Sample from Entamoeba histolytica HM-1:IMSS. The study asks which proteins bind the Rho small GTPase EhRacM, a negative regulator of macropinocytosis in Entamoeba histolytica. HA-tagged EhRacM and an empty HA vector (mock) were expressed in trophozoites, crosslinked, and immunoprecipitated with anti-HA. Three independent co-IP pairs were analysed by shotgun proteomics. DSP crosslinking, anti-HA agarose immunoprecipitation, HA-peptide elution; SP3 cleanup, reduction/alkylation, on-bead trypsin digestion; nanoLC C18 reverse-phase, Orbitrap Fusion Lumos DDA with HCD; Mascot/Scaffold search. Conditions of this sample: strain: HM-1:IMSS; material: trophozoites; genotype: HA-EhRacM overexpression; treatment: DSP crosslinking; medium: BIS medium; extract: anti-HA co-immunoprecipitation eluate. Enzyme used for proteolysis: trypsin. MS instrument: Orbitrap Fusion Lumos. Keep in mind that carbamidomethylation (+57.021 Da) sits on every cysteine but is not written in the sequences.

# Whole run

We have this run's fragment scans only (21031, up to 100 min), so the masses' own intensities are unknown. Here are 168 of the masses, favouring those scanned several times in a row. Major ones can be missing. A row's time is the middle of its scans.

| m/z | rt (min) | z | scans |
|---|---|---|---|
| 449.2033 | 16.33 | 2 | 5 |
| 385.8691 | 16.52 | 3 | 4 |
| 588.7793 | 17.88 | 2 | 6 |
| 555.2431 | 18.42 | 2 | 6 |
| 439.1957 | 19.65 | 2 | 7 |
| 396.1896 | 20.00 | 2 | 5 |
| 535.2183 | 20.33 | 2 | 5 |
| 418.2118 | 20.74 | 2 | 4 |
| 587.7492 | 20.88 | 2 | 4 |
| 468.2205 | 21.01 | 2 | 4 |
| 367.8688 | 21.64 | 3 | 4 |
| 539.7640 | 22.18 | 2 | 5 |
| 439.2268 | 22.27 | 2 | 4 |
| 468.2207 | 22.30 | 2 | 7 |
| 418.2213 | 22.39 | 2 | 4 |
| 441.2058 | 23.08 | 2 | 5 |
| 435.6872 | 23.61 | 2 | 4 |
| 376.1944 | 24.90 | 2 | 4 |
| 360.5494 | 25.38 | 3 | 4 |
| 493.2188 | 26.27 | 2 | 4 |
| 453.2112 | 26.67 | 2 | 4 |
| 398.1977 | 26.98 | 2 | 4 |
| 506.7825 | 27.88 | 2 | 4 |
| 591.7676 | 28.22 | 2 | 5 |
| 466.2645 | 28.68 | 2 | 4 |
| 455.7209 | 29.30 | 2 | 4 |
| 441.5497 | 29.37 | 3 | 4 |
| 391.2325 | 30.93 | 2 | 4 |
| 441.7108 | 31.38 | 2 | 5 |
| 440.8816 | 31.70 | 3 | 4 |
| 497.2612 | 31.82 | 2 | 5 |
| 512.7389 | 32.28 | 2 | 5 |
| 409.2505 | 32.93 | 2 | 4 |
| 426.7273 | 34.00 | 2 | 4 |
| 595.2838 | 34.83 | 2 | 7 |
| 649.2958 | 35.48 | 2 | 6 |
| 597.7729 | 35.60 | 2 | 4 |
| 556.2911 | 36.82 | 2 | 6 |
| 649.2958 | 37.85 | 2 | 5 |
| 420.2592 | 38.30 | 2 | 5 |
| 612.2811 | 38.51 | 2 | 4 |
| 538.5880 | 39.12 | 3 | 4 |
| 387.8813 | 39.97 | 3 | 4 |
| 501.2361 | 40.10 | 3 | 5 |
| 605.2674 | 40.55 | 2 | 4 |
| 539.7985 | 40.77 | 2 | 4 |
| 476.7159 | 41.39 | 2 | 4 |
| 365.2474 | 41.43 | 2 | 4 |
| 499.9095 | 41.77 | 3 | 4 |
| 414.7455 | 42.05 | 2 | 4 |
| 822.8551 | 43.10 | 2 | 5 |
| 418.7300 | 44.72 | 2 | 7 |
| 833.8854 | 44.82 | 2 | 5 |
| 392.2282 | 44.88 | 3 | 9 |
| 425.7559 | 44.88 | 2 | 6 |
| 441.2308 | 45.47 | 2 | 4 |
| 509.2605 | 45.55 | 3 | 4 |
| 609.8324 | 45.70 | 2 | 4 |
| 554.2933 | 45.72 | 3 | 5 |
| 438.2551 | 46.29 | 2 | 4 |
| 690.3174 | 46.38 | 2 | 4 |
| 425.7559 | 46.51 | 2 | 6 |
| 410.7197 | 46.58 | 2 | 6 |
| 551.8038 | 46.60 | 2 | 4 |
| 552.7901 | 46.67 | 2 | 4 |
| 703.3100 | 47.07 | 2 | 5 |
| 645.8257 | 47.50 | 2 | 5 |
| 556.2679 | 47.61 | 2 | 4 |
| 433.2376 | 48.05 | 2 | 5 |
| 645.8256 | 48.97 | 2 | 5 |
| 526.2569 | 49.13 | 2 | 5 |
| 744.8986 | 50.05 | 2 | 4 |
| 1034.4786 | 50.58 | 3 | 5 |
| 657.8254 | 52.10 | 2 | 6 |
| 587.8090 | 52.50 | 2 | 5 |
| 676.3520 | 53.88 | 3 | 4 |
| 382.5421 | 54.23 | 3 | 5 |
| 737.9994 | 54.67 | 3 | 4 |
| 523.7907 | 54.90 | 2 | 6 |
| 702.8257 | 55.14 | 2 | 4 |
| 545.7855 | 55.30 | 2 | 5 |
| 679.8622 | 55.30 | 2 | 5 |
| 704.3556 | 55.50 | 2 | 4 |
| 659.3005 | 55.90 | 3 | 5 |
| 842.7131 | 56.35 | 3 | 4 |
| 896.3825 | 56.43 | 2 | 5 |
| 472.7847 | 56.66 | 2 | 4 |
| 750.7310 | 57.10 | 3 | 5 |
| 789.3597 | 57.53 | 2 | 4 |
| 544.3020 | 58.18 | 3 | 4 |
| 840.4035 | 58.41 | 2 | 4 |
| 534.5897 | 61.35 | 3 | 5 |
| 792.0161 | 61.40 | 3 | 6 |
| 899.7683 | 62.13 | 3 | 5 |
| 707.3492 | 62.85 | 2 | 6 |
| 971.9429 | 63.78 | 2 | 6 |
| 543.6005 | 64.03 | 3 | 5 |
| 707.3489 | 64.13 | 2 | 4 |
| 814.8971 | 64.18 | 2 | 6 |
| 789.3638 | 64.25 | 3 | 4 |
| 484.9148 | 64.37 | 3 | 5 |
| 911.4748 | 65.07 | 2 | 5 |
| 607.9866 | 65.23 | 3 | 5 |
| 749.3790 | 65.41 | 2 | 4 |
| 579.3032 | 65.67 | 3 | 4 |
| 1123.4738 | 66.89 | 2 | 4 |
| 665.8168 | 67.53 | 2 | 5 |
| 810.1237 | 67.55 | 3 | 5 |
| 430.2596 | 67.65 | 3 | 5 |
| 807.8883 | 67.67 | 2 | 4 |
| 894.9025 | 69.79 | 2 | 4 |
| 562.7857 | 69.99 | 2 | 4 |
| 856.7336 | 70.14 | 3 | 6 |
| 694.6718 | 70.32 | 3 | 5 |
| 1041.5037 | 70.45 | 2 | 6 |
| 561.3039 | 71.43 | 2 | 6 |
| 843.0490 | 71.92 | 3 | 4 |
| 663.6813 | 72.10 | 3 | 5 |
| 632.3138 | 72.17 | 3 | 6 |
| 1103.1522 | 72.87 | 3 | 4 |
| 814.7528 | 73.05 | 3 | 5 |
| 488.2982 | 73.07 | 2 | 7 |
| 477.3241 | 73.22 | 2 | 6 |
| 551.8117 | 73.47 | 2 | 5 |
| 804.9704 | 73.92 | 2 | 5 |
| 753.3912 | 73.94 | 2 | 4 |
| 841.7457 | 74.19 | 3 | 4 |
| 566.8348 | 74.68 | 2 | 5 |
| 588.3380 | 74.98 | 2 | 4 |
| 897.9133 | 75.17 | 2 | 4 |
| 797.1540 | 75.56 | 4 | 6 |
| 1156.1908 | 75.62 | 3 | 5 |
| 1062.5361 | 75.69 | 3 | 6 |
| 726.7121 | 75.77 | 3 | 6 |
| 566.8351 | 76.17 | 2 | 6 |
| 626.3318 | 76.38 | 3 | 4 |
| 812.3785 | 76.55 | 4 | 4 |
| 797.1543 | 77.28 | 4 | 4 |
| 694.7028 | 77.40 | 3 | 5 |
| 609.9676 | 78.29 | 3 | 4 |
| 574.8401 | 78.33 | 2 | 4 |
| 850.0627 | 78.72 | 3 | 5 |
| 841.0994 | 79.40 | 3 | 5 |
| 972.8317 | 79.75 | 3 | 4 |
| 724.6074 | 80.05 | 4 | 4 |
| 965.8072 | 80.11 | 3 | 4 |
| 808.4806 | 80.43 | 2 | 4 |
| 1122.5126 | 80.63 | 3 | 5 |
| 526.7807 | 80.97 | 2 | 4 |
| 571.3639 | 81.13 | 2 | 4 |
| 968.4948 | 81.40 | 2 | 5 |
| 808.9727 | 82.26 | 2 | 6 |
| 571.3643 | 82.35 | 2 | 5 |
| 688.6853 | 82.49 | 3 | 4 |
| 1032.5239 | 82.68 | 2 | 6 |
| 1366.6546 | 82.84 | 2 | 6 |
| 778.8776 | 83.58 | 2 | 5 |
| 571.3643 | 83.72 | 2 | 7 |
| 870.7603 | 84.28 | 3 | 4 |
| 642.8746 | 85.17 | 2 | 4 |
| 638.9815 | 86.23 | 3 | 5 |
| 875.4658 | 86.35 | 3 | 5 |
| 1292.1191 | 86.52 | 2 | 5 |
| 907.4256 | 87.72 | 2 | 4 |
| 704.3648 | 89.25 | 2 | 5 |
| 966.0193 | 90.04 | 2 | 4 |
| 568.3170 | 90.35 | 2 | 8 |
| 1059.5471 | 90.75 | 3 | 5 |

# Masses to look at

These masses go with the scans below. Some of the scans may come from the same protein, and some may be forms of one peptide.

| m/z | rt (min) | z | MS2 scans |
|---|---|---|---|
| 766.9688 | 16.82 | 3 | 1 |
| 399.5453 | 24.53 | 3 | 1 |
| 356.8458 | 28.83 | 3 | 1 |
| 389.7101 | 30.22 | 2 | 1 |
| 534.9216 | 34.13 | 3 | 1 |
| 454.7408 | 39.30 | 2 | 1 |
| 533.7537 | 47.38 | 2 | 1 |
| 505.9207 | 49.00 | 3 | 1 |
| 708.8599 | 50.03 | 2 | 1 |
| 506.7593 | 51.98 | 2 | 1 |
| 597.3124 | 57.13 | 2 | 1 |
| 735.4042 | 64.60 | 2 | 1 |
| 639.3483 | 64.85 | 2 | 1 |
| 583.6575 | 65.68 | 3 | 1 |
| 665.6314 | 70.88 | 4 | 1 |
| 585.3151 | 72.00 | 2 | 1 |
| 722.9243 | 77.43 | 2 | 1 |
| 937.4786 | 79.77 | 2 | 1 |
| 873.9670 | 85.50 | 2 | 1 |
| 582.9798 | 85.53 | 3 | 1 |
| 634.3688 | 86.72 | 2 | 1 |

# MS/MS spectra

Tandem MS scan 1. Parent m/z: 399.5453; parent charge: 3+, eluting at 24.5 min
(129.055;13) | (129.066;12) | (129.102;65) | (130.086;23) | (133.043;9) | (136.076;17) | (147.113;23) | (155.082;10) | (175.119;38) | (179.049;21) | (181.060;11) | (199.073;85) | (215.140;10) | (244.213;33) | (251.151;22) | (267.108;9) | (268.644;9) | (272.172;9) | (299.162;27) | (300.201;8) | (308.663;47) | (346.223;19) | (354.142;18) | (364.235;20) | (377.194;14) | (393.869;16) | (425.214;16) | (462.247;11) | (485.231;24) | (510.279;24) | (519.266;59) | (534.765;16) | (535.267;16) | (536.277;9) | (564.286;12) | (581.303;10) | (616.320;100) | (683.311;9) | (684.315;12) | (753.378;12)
Best match: KVSEHPGWTR [0.99]
From: Acetyltransferase, putative (EHI_143110, C4MAJ4)
Peak labels:
mz,ion
175.119,y1
308.663,y5²⁺
354.142,internal SEH
377.194,y6²⁺
393.869,parent-NH3³⁺
462.247,y3
485.231,y8²⁺
519.266,y4
534.765,y9²⁺
535.267,y9²⁺ isotope
581.303,b5
616.320,y5
753.378,y6

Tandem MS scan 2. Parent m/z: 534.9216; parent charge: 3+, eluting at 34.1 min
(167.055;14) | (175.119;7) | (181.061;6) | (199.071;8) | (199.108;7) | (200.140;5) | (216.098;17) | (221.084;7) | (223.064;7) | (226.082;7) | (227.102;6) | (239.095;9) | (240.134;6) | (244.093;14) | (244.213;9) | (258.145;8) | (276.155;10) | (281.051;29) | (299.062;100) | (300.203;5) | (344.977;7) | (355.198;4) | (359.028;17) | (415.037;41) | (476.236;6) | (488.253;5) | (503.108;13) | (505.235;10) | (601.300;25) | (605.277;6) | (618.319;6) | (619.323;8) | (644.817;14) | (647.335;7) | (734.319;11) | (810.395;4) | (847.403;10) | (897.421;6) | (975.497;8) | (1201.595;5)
Best match: NEASPEKLEEAEEK [0.99]
From: Serine-rich 25 kDa antigen protein (SREHP, P21138)
Peak labels:
mz,ion
216.098,a2
226.082,b2-H2O
244.093,b2
258.145,y2-H2O
276.155,y2
355.198,internal PEK
476.236,y4
488.253,y8²⁺
601.300,y10²⁺
605.277,y5
644.817,y11²⁺
734.319,y6
847.403,y7
975.497,y8
1201.595,y10

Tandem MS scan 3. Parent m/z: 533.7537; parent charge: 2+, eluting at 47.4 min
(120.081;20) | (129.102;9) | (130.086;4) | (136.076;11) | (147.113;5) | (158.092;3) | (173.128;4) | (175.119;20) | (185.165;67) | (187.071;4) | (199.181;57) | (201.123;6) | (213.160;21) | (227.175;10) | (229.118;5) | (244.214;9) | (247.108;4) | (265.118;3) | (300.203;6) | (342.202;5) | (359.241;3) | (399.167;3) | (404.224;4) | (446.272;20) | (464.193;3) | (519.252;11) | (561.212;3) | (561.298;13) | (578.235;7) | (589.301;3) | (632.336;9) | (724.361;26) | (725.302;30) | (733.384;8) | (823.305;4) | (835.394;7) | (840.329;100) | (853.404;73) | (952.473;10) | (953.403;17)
Best match: IIDFNCER [0.99]
From: Acetyltransferase, putative (EHI_143110, C4MAJ4)
Peak labels:
mz,ion
120.081,F immonium
158.092,y1-NH3
175.119,y1
199.181,a2
201.123,internal ID-CO
227.175,b2
229.118,internal ID
342.202,b3
464.193,y3
561.212,y4-NH3
578.235,y4
725.302,y5
823.305,y6-NH3
840.329,y6
Likely also present: LVEYDSALR (2+, m/z 533.28): b2 213.160, y3 359.241, y4 446.272, y5 561.298, y6 724.361, y7 853.404, y8 952.473

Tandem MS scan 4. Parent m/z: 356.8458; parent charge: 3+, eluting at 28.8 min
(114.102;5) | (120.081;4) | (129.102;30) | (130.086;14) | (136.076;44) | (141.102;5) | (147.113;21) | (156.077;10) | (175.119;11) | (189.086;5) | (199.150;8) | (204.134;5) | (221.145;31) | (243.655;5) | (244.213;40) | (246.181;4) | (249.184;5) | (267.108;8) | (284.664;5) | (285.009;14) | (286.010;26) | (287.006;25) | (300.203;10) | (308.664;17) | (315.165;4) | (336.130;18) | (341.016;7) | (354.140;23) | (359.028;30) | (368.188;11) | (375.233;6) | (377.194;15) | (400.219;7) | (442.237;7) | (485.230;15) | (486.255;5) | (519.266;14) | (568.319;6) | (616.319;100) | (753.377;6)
Against scan 1, this peptide measures about 128.10 Da lighter. The peaks in common include that scan's y1, y4, y5, y5²⁺, y6, y6²⁺ and y8²⁺.
Best match: VSEHPGWTR [0.99]
From: Acetyltransferase, putative (EHI_143110, C4MAJ4)
Peak labels:
mz,ion
175.119,y1
308.664,y5²⁺
336.130,internal SEH-H2O
354.140,internal SEH
368.188,y6-H2O²⁺
377.194,y6²⁺
485.230,y8²⁺
519.266,y4
616.319,y5
753.377,y6

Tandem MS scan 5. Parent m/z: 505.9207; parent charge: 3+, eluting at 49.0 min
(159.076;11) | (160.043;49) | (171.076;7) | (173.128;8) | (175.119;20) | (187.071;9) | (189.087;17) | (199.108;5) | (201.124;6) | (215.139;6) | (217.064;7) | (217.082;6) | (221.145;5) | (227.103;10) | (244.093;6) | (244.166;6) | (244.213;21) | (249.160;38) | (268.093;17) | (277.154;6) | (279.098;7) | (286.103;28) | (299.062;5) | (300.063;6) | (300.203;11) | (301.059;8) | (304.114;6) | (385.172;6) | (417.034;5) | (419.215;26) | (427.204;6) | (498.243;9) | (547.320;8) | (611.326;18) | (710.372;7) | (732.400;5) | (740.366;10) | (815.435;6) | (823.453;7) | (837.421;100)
Best match: LYDSTVPELAHDR [0.99]
From: Acetyltransferase, putative (EHI_143110, C4MAJ4)
Peak labels:
mz,ion
171.076,internal ST-H2O
173.128,internal TV-CO
175.119,y1
189.087,internal ST
199.108,internal PE-CO
201.124,internal TV
227.103,internal PE
249.160,a2
277.154,b2
279.098,internal YD
286.103,internal DST-H2O
304.114,internal DST
419.215,y7²⁺
427.204,y3
498.243,y4
611.326,y5
740.366,y6
837.421,y7

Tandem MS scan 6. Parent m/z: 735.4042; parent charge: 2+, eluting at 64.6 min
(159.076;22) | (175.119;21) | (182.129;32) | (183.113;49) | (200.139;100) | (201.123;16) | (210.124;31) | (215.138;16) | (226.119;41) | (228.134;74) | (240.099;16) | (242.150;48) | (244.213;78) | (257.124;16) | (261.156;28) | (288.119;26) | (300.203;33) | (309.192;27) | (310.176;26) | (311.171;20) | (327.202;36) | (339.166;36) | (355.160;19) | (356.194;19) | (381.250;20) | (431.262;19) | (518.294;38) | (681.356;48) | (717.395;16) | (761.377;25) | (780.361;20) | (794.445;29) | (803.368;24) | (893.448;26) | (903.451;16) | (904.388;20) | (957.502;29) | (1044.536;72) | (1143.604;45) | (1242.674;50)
Best match: QVVVSYIYSGINK [0.99]
From: COP9 signalosome complex subunit 3, putative (EHI_103560, C4LVK0)
Peak labels:
mz,ion
200.139,a2
210.124,b2-H2O
228.134,b2
261.156,y2
309.192,b3-H2O
310.176,b3-NH3
327.202,b3
431.262,y4
518.294,y5
681.356,y6
794.445,y7
957.502,y8
1044.536,y9
1143.604,y10
1242.674,y11

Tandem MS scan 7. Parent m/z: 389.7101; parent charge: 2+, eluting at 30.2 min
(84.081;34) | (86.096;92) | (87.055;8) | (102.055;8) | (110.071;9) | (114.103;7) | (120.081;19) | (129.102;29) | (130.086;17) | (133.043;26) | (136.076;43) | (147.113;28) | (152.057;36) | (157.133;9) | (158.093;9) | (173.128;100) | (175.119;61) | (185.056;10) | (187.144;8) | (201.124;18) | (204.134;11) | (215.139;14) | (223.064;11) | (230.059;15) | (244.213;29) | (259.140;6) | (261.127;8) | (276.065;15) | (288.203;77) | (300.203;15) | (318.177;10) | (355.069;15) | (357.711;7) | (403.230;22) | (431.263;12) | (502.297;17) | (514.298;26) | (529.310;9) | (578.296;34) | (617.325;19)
Best match: SLM[Oxidation]LNGK [0.99]
From: Acetyltransferase, putative (EHI_143110, C4MAJ4)
Peak labels:
mz,ion
84.081,K-NH3 immonium
86.096,L/I immonium
87.055,N immonium
129.102,y1-H2O
130.086,y1-NH3
147.113,y1
173.128,a2
201.124,b2
204.134,y2
318.177,y3
357.711,parent-CH4SO²⁺
431.263,y4
514.298,y5-CH4SO
578.296,y5

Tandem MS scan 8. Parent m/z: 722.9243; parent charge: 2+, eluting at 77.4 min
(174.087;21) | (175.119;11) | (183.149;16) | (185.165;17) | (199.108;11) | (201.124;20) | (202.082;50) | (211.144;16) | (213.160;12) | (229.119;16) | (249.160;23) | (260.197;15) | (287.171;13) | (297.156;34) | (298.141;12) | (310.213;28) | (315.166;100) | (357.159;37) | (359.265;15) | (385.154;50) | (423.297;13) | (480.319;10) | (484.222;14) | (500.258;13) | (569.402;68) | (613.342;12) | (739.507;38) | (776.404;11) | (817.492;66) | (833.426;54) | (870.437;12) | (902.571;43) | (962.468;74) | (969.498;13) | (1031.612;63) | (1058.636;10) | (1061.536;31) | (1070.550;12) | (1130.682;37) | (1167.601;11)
Best match: NSLVEYGLPIVIK [0.99]
From: Acetyltransferase, putative (EHI_143110, C4MAJ4)
Peak labels:
mz,ion
174.087,a2
183.149,internal LP-CO
185.165,internal LV-CO
201.124,internal SL
202.082,b2
211.144,internal LP
213.160,internal LV
229.119,internal VE
260.197,y2
287.171,a3
297.156,b3-H2O
298.141,b3-NH3
310.213,internal PIV
315.166,b3
359.265,y3
423.297,internal LPIV
569.402,y5
739.507,y7
902.571,y8
1031.612,y9
1130.682,y10

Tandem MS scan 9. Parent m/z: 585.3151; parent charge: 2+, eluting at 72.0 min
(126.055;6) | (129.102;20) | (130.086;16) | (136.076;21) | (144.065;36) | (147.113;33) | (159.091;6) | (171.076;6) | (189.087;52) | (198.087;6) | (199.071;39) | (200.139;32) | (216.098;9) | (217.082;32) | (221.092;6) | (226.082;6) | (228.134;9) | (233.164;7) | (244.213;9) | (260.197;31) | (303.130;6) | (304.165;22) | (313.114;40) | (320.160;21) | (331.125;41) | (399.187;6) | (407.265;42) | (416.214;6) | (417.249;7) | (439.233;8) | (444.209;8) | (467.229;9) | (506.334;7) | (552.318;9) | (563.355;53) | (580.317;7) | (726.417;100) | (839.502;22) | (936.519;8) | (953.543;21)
Best match: DTNIYGVFLK [0.99]
From: Serine-rich 25 kDa antigen protein (SREHP, P21138)
Peak labels:
mz,ion
129.102,y1-H2O
130.086,y1-NH3
136.076,Y immonium
147.113,y1
189.087,a2
198.087,internal TN-H2O
199.071,b2-H2O
200.139,internal NI-CO
216.098,internal TN
217.082,b2
221.092,internal YG
228.134,internal NI
260.197,y2
303.130,a3
304.165,internal GVF
313.114,b3-H2O
320.160,internal YGV
331.125,b3
407.265,y3
416.214,a4
417.249,internal GVFL
444.209,b4
467.229,internal YGVF
506.334,y4
563.355,y5
726.417,y6
839.502,y7
936.519,y8-NH3
953.543,y8

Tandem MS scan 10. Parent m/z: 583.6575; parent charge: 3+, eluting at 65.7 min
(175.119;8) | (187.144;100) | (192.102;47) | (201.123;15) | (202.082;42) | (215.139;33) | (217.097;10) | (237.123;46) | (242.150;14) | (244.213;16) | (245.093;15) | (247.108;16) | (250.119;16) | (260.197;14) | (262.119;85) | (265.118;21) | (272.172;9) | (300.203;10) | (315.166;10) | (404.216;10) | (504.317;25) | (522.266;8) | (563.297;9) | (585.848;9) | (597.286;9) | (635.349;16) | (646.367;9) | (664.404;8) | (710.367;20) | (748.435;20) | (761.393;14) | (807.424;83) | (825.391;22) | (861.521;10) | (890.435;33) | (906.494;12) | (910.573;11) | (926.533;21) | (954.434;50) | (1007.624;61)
Best match: YTISNYPSSHLLILK [0.90]
From: COP9 signalosome complex subunit 3, putative (EHI_103560, C4LVK0)
Peak labels:
mz,ion
187.144,y3²⁺
237.123,a2
247.108,b2-H2O
260.197,y2
265.118,b2
315.166,internal ISN
504.317,y9²⁺
522.266,internal PSSHL
585.848,y10²⁺
635.349,internal PSSHLL
910.573,y8
1007.624,y9

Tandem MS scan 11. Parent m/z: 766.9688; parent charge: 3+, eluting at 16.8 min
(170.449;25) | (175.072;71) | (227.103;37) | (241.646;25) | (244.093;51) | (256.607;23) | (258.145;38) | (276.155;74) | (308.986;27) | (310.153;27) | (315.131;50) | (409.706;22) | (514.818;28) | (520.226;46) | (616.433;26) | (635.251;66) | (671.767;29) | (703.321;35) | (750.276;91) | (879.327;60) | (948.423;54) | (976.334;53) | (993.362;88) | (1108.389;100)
Best match: SSSAKPESSSNEDNEDDEDEK [0.90]
From: Serine-rich 25 kDa antigen protein (SREHP, P21138)
Peak labels:
mz,ion
175.072,b2
227.103,internal PE
244.093,b3-H2O
258.145,y2-H2O
276.155,y2
315.131,b4-H2O
520.226,y4
635.251,y5
750.276,y6
879.327,y7
948.423,b10
976.334,y8-NH3
993.362,y8
1108.389,y9

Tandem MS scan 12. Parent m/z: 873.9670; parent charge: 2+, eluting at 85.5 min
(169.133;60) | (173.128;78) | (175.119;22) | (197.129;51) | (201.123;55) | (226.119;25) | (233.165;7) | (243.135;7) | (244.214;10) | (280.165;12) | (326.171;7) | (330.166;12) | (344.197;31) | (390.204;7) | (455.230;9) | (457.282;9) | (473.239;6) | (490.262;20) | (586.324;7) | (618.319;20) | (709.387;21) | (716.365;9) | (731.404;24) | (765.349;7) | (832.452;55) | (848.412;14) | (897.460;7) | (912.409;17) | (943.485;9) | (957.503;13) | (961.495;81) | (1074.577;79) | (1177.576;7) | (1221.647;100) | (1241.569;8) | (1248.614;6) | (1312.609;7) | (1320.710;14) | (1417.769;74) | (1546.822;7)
Best match: SLEPVFLETLQSVER [0.99]
From: COP9 signalosome complex subunit 3, putative (EHI_103560, C4LVK0)
Peak labels:
mz,ion
169.133,internal PV-CO
173.128,a2
175.119,y1
197.129,internal PV
201.123,b2
243.135,internal LE
326.171,internal EPV
330.166,b3
344.197,internal PVF
390.204,internal FLE
457.282,internal PVFL
473.239,y4-NH3
490.262,y4
586.324,internal PVFLE
618.319,y5
709.387,y12²⁺
731.404,y6
832.452,y7
943.485,y8-H2O
961.495,y8
1074.577,y9
1221.647,y10
1320.710,y11
1417.769,y12
1546.822,y13

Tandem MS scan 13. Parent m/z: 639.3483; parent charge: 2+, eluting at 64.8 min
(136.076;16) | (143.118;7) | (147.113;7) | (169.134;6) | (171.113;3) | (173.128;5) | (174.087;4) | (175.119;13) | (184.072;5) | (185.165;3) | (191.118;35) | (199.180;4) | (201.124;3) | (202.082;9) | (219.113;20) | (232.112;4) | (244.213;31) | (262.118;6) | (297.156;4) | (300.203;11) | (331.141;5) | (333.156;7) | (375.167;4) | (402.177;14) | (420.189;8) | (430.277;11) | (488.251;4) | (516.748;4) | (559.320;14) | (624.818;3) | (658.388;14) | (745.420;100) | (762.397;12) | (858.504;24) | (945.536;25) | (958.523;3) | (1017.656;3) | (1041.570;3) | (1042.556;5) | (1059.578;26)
Best match: AFNSISVEALAR [0.99]
From: COP9 signalosome complex subunit 3, putative (EHI_103560, C4LVK0)
Peak labels:
mz,ion
173.128,internal SI-CO
174.087,internal NS-CO
175.119,y1
184.072,internal NS-H2O
191.118,a2
201.124,internal SI
202.082,internal NS
219.113,b2
262.118,internal FN
333.156,b3
402.177,b4-H2O
420.189,b4
430.277,y4
559.320,y5
658.388,y6
745.420,y7
858.504,y8
945.536,y9
1041.570,y10-H2O
1042.556,y10-NH3
1059.578,y10

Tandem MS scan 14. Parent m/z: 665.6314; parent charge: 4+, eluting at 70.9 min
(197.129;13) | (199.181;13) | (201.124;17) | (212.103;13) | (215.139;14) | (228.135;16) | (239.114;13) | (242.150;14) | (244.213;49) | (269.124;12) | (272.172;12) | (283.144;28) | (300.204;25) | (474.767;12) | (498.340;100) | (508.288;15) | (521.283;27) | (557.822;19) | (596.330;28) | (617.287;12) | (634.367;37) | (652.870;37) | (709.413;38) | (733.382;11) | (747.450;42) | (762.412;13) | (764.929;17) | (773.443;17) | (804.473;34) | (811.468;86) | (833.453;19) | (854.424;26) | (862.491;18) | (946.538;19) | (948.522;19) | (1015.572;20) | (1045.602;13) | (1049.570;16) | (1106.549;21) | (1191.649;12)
Best match: IGNHVLIGPNVQLIAATHPTDPLIR [0.99]
From: Acetyltransferase, putative (EHI_143110, C4MAJ4)
Peak labels:
mz,ion
212.103,internal PN
228.135,internal VQ
239.114,internal TH
242.150,internal QL
269.124,internal GPN
474.767,y8²⁺
498.340,y4
508.288,b10²⁺
521.283,b5
557.822,b11²⁺
596.330,y11²⁺
634.367,b6
652.870,y12²⁺
709.413,y13²⁺
747.450,b7
764.929,y14-NH3²⁺
773.443,y14²⁺
804.473,b8
811.468,y7
948.522,y8
1015.572,b10
1049.570,y9
1191.649,y11

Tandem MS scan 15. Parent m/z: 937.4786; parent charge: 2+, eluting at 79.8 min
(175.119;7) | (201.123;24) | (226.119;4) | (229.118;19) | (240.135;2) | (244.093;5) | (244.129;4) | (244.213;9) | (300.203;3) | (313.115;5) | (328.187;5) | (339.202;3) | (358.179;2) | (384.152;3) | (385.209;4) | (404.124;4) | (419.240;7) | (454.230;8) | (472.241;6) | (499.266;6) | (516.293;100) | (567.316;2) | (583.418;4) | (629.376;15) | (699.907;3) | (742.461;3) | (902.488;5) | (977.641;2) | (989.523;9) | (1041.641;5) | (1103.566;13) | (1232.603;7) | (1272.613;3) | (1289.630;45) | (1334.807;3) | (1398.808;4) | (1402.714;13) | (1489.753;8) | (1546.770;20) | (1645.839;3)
Best match: DIVGSLGENSCILPPFR [0.99]
From: Acetyltransferase, putative (EHI_143110, C4MAJ4)
Peak labels:
mz,ion
175.119,y1
201.123,a2
226.119,internal VGS-H2O
229.118,b2
244.093,internal EN
244.129,internal VGS
328.187,b3
385.209,b4
419.240,y3
454.230,b5-H2O
472.241,b5
499.266,y4-NH3
516.293,y4
567.316,b6-H2O
629.376,y5
742.461,y6
902.488,y7
989.523,y8
1103.566,y9
1232.603,y10
1272.613,y11-NH3
1289.630,y11
1402.714,y12
1489.753,y13
1546.770,y14
1645.839,y15

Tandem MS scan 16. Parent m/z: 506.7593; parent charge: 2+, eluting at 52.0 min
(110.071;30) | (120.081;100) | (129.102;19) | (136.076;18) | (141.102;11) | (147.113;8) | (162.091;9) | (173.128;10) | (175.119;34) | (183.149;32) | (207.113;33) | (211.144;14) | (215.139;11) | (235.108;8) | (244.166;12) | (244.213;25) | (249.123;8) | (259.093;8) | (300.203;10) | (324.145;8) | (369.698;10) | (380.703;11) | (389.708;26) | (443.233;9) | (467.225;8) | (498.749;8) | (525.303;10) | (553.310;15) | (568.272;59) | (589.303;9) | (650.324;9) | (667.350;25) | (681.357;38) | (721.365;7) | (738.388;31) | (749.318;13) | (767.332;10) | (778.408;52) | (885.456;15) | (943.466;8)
Best match: FSPLTYER [0.99]
From: COP9 signalosome complex subunit 3, putative (EHI_103560, C4LVK0)
Peak labels:
mz,ion
120.081,F immonium
136.076,Y immonium
175.119,y1
183.149,internal PL-CO
207.113,a2
211.144,internal PL
215.139,internal LT
235.108,b2
380.703,y6-H2O²⁺
389.708,y6²⁺
467.225,y3
568.272,y4
681.357,y5
778.408,y6
Likely also present: IEHNEGSLEEFANSYKR (4+, m/z 506.49): y4 553.310, y5 667.350, y6 738.388, b7 767.332, y7 885.456

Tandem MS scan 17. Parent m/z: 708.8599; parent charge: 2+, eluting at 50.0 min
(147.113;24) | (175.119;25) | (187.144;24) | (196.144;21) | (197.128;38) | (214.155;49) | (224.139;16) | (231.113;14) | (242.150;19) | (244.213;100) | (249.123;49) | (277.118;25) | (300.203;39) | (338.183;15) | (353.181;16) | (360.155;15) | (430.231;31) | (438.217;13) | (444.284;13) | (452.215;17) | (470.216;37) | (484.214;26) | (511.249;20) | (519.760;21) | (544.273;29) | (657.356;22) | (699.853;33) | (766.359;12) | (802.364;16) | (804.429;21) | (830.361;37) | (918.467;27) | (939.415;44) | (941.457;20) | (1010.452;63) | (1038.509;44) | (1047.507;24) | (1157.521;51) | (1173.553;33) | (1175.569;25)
Best match: QIQENFINGPEK [0.99]
From: COP9 signalosome complex subunit 3, putative (EHI_103560, C4LVK0)
Peak labels:
mz,ion
147.113,y1
214.155,a2
224.139,b2-H2O
242.150,b2
353.181,b3-NH3
430.231,y4
544.273,y5
657.356,y6
699.853,parent-H2O²⁺
804.429,y7
918.467,y8
1047.507,y9
1175.569,y10

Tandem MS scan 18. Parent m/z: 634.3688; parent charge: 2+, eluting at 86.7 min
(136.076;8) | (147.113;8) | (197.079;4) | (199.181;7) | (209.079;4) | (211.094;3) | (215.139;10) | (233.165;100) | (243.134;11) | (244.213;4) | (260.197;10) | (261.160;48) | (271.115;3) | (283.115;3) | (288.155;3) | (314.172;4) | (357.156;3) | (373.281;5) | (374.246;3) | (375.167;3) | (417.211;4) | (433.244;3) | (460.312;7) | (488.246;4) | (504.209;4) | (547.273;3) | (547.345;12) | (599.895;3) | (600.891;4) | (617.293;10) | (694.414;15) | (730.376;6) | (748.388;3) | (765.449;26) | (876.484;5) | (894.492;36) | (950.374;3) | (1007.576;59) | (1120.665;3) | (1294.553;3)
Best match: FIIEAFSSILK [0.99]
From: COP9 signalosome complex subunit 3, putative (EHI_103560, C4LVK0)
Peak labels:
mz,ion
147.113,y1
215.139,internal IE-CO
233.165,a2
243.134,internal IE
260.197,y2
261.160,b2
288.155,internal SSI
314.172,internal IEA
373.281,y3
374.246,b3
460.312,y4
547.345,y5
694.414,y6
765.449,y7
876.484,y8-H2O
894.492,y8
1007.576,y9
1120.665,y10

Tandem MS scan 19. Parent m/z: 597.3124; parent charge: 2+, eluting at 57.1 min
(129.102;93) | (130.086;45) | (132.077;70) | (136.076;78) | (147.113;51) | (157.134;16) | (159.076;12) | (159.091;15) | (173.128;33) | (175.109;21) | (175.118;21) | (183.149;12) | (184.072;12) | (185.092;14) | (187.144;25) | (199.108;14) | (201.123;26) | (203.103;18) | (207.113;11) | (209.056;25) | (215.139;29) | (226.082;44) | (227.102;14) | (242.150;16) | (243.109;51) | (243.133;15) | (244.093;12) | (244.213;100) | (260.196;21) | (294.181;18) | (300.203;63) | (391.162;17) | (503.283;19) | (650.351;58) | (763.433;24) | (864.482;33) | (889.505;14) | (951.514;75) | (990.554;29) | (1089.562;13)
Best match: NQSTIFNEIK [0.99]
From: COP9 signalosome complex subunit 3, putative (EHI_103560, C4LVK0)
Peak labels:
mz,ion
129.102,y1-H2O
130.086,y1-NH3
147.113,y1
226.082,b2-NH3
243.109,b2
260.196,y2
391.162,internal FNE
503.283,y4
650.351,y5
763.433,y6
864.482,y7
951.514,y8

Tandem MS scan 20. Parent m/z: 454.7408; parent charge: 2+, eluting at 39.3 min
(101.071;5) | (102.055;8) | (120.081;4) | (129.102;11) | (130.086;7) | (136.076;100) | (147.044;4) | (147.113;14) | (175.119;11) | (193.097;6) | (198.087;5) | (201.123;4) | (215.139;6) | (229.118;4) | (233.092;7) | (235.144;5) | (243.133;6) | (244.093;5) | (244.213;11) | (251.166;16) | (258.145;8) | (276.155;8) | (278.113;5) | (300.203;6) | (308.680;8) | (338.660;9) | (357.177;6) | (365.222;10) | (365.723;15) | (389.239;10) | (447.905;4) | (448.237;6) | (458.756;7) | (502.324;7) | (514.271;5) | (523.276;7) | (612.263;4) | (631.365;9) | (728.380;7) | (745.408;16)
Best match: YNELLEK [0.99]
From: COP9 signalosome complex subunit 3, putative (EHI_103560, C4LVK0)
Peak labels:
mz,ion
102.055,E immonium
129.102,y1-H2O
130.086,y1-NH3
136.076,Y immonium
147.113,y1
215.139,internal EL-CO
243.133,internal EL
244.093,internal NE
258.145,y2-H2O
276.155,y2
278.113,b2
357.177,internal NEL
389.239,y3
502.324,y4
631.365,y5
728.380,y6-NH3
745.408,y6

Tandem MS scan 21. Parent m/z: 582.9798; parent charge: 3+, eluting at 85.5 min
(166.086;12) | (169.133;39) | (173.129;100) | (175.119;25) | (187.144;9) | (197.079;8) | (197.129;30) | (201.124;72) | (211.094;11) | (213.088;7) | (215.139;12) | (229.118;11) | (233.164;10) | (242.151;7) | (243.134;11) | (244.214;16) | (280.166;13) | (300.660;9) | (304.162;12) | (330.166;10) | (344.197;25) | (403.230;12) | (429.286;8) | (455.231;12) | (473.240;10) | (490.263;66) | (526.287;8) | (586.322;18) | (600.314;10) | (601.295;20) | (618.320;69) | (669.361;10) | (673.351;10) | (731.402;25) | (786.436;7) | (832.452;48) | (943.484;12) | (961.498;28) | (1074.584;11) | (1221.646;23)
The same neutral mass as scan 12, at another charge and at about the same time. Recurring here: that scan's y1, y4, y5, y6, y7, y8, y9 and y10.
Best match: SLEPVFLETLQSVER [0.99]
From: COP9 signalosome complex subunit 3, putative (EHI_103560, C4LVK0)
Peak labels:
mz,ion
169.133,internal PV-CO
173.129,a2
175.119,y1
187.144,internal TL-CO
197.129,internal PV
201.124,b2
215.139,internal TL
229.118,internal VE
242.151,internal LQ
243.134,internal LE
300.660,y5-H2O²⁺
304.162,y2
330.166,b3
344.197,internal PVF
403.230,y3
473.240,y4-NH3
490.263,y4
526.287,b5
586.322,internal PVFLE
600.314,y5-H2O
601.295,y5-NH3
618.320,y5
673.351,b6
731.402,y6
786.436,b7
832.452,y7
943.484,y8-H2O
961.498,y8
1074.584,y9
1221.646,y10

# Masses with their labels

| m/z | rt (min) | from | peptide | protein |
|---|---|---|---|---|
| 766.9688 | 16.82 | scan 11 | SSSAKPESSSNEDNEDDEDEK | SREHP |
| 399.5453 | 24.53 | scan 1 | KVSEHPGWTR | Acetyltransferase, putative (C4MAJ4) |
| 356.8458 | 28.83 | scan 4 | VSEHPGWTR | Acetyltransferase, putative (C4MAJ4) |
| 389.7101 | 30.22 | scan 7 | SLM[Oxidation]LNGK | Acetyltransferase, putative (C4MAJ4) |
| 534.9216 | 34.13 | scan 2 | NEASPEKLEEAEEK | SREHP |
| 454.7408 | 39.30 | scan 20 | YNELLEK | COP9 signalosome complex subunit 3, putative (C4LVK0) |
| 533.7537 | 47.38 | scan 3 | IIDFNCER | Acetyltransferase, putative (C4MAJ4) |
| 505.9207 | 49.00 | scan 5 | LYDSTVPELAHDR | Acetyltransferase, putative (C4MAJ4) |
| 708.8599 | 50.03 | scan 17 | QIQENFINGPEK | COP9 signalosome complex subunit 3, putative (C4LVK0) |
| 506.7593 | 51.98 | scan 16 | FSPLTYER | COP9 signalosome complex subunit 3, putative (C4LVK0) |
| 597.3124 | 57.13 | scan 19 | NQSTIFNEIK | COP9 signalosome complex subunit 3, putative (C4LVK0) |
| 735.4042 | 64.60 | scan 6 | QVVVSYIYSGINK | COP9 signalosome complex subunit 3, putative (C4LVK0) |
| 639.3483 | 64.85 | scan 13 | AFNSISVEALAR | COP9 signalosome complex subunit 3, putative (C4LVK0) |
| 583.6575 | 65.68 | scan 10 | YTISNYPSSHLLILK | COP9 signalosome complex subunit 3, putative (C4LVK0) |
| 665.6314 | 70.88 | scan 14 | IGNHVLIGPNVQLIAATHPTDPLIR | Acetyltransferase, putative (C4MAJ4) |
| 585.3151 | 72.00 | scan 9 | DTNIYGVFLK | SREHP |
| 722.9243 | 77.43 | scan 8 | NSLVEYGLPIVIK | Acetyltransferase, putative (C4MAJ4) |
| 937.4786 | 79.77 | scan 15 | DIVGSLGENSCILPPFR | Acetyltransferase, putative (C4MAJ4) |
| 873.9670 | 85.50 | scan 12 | SLEPVFLETLQSVER | COP9 signalosome complex subunit 3, putative (C4LVK0) |
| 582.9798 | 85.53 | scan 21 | SLEPVFLETLQSVER | COP9 signalosome complex subunit 3, putative (C4LVK0) |
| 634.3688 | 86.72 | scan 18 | FIIEAFSSILK | COP9 signalosome complex subunit 3, putative (C4LVK0) |

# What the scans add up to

- Scans 1, 3, 4, 5, 7, 8, 14 and 15: 8 peptides of Acetyltransferase, putative (EHI_143110, C4MAJ4). These scans cover residues 10-29, 36-43, 54-70, 99-136 and 185-194 of its 202 residues.
- Scans 2, 9 and 11: 3 peptides of Serine-rich 25 kDa antigen protein (SREHP, P21138). These scans cover residues 26-49 and 52-72 of its 233 residues.
- Scans 6, 10, 12, 13, 16, 17, 18, 19, 20 and 21: 9 peptides of COP9 signalosome complex subunit 3, putative (EHI_103560, C4LVK0). These scans cover residues 14-23, 27-56, 88-102, 249-260, 263-273, 283-295 and 299-310 of its 389 residues.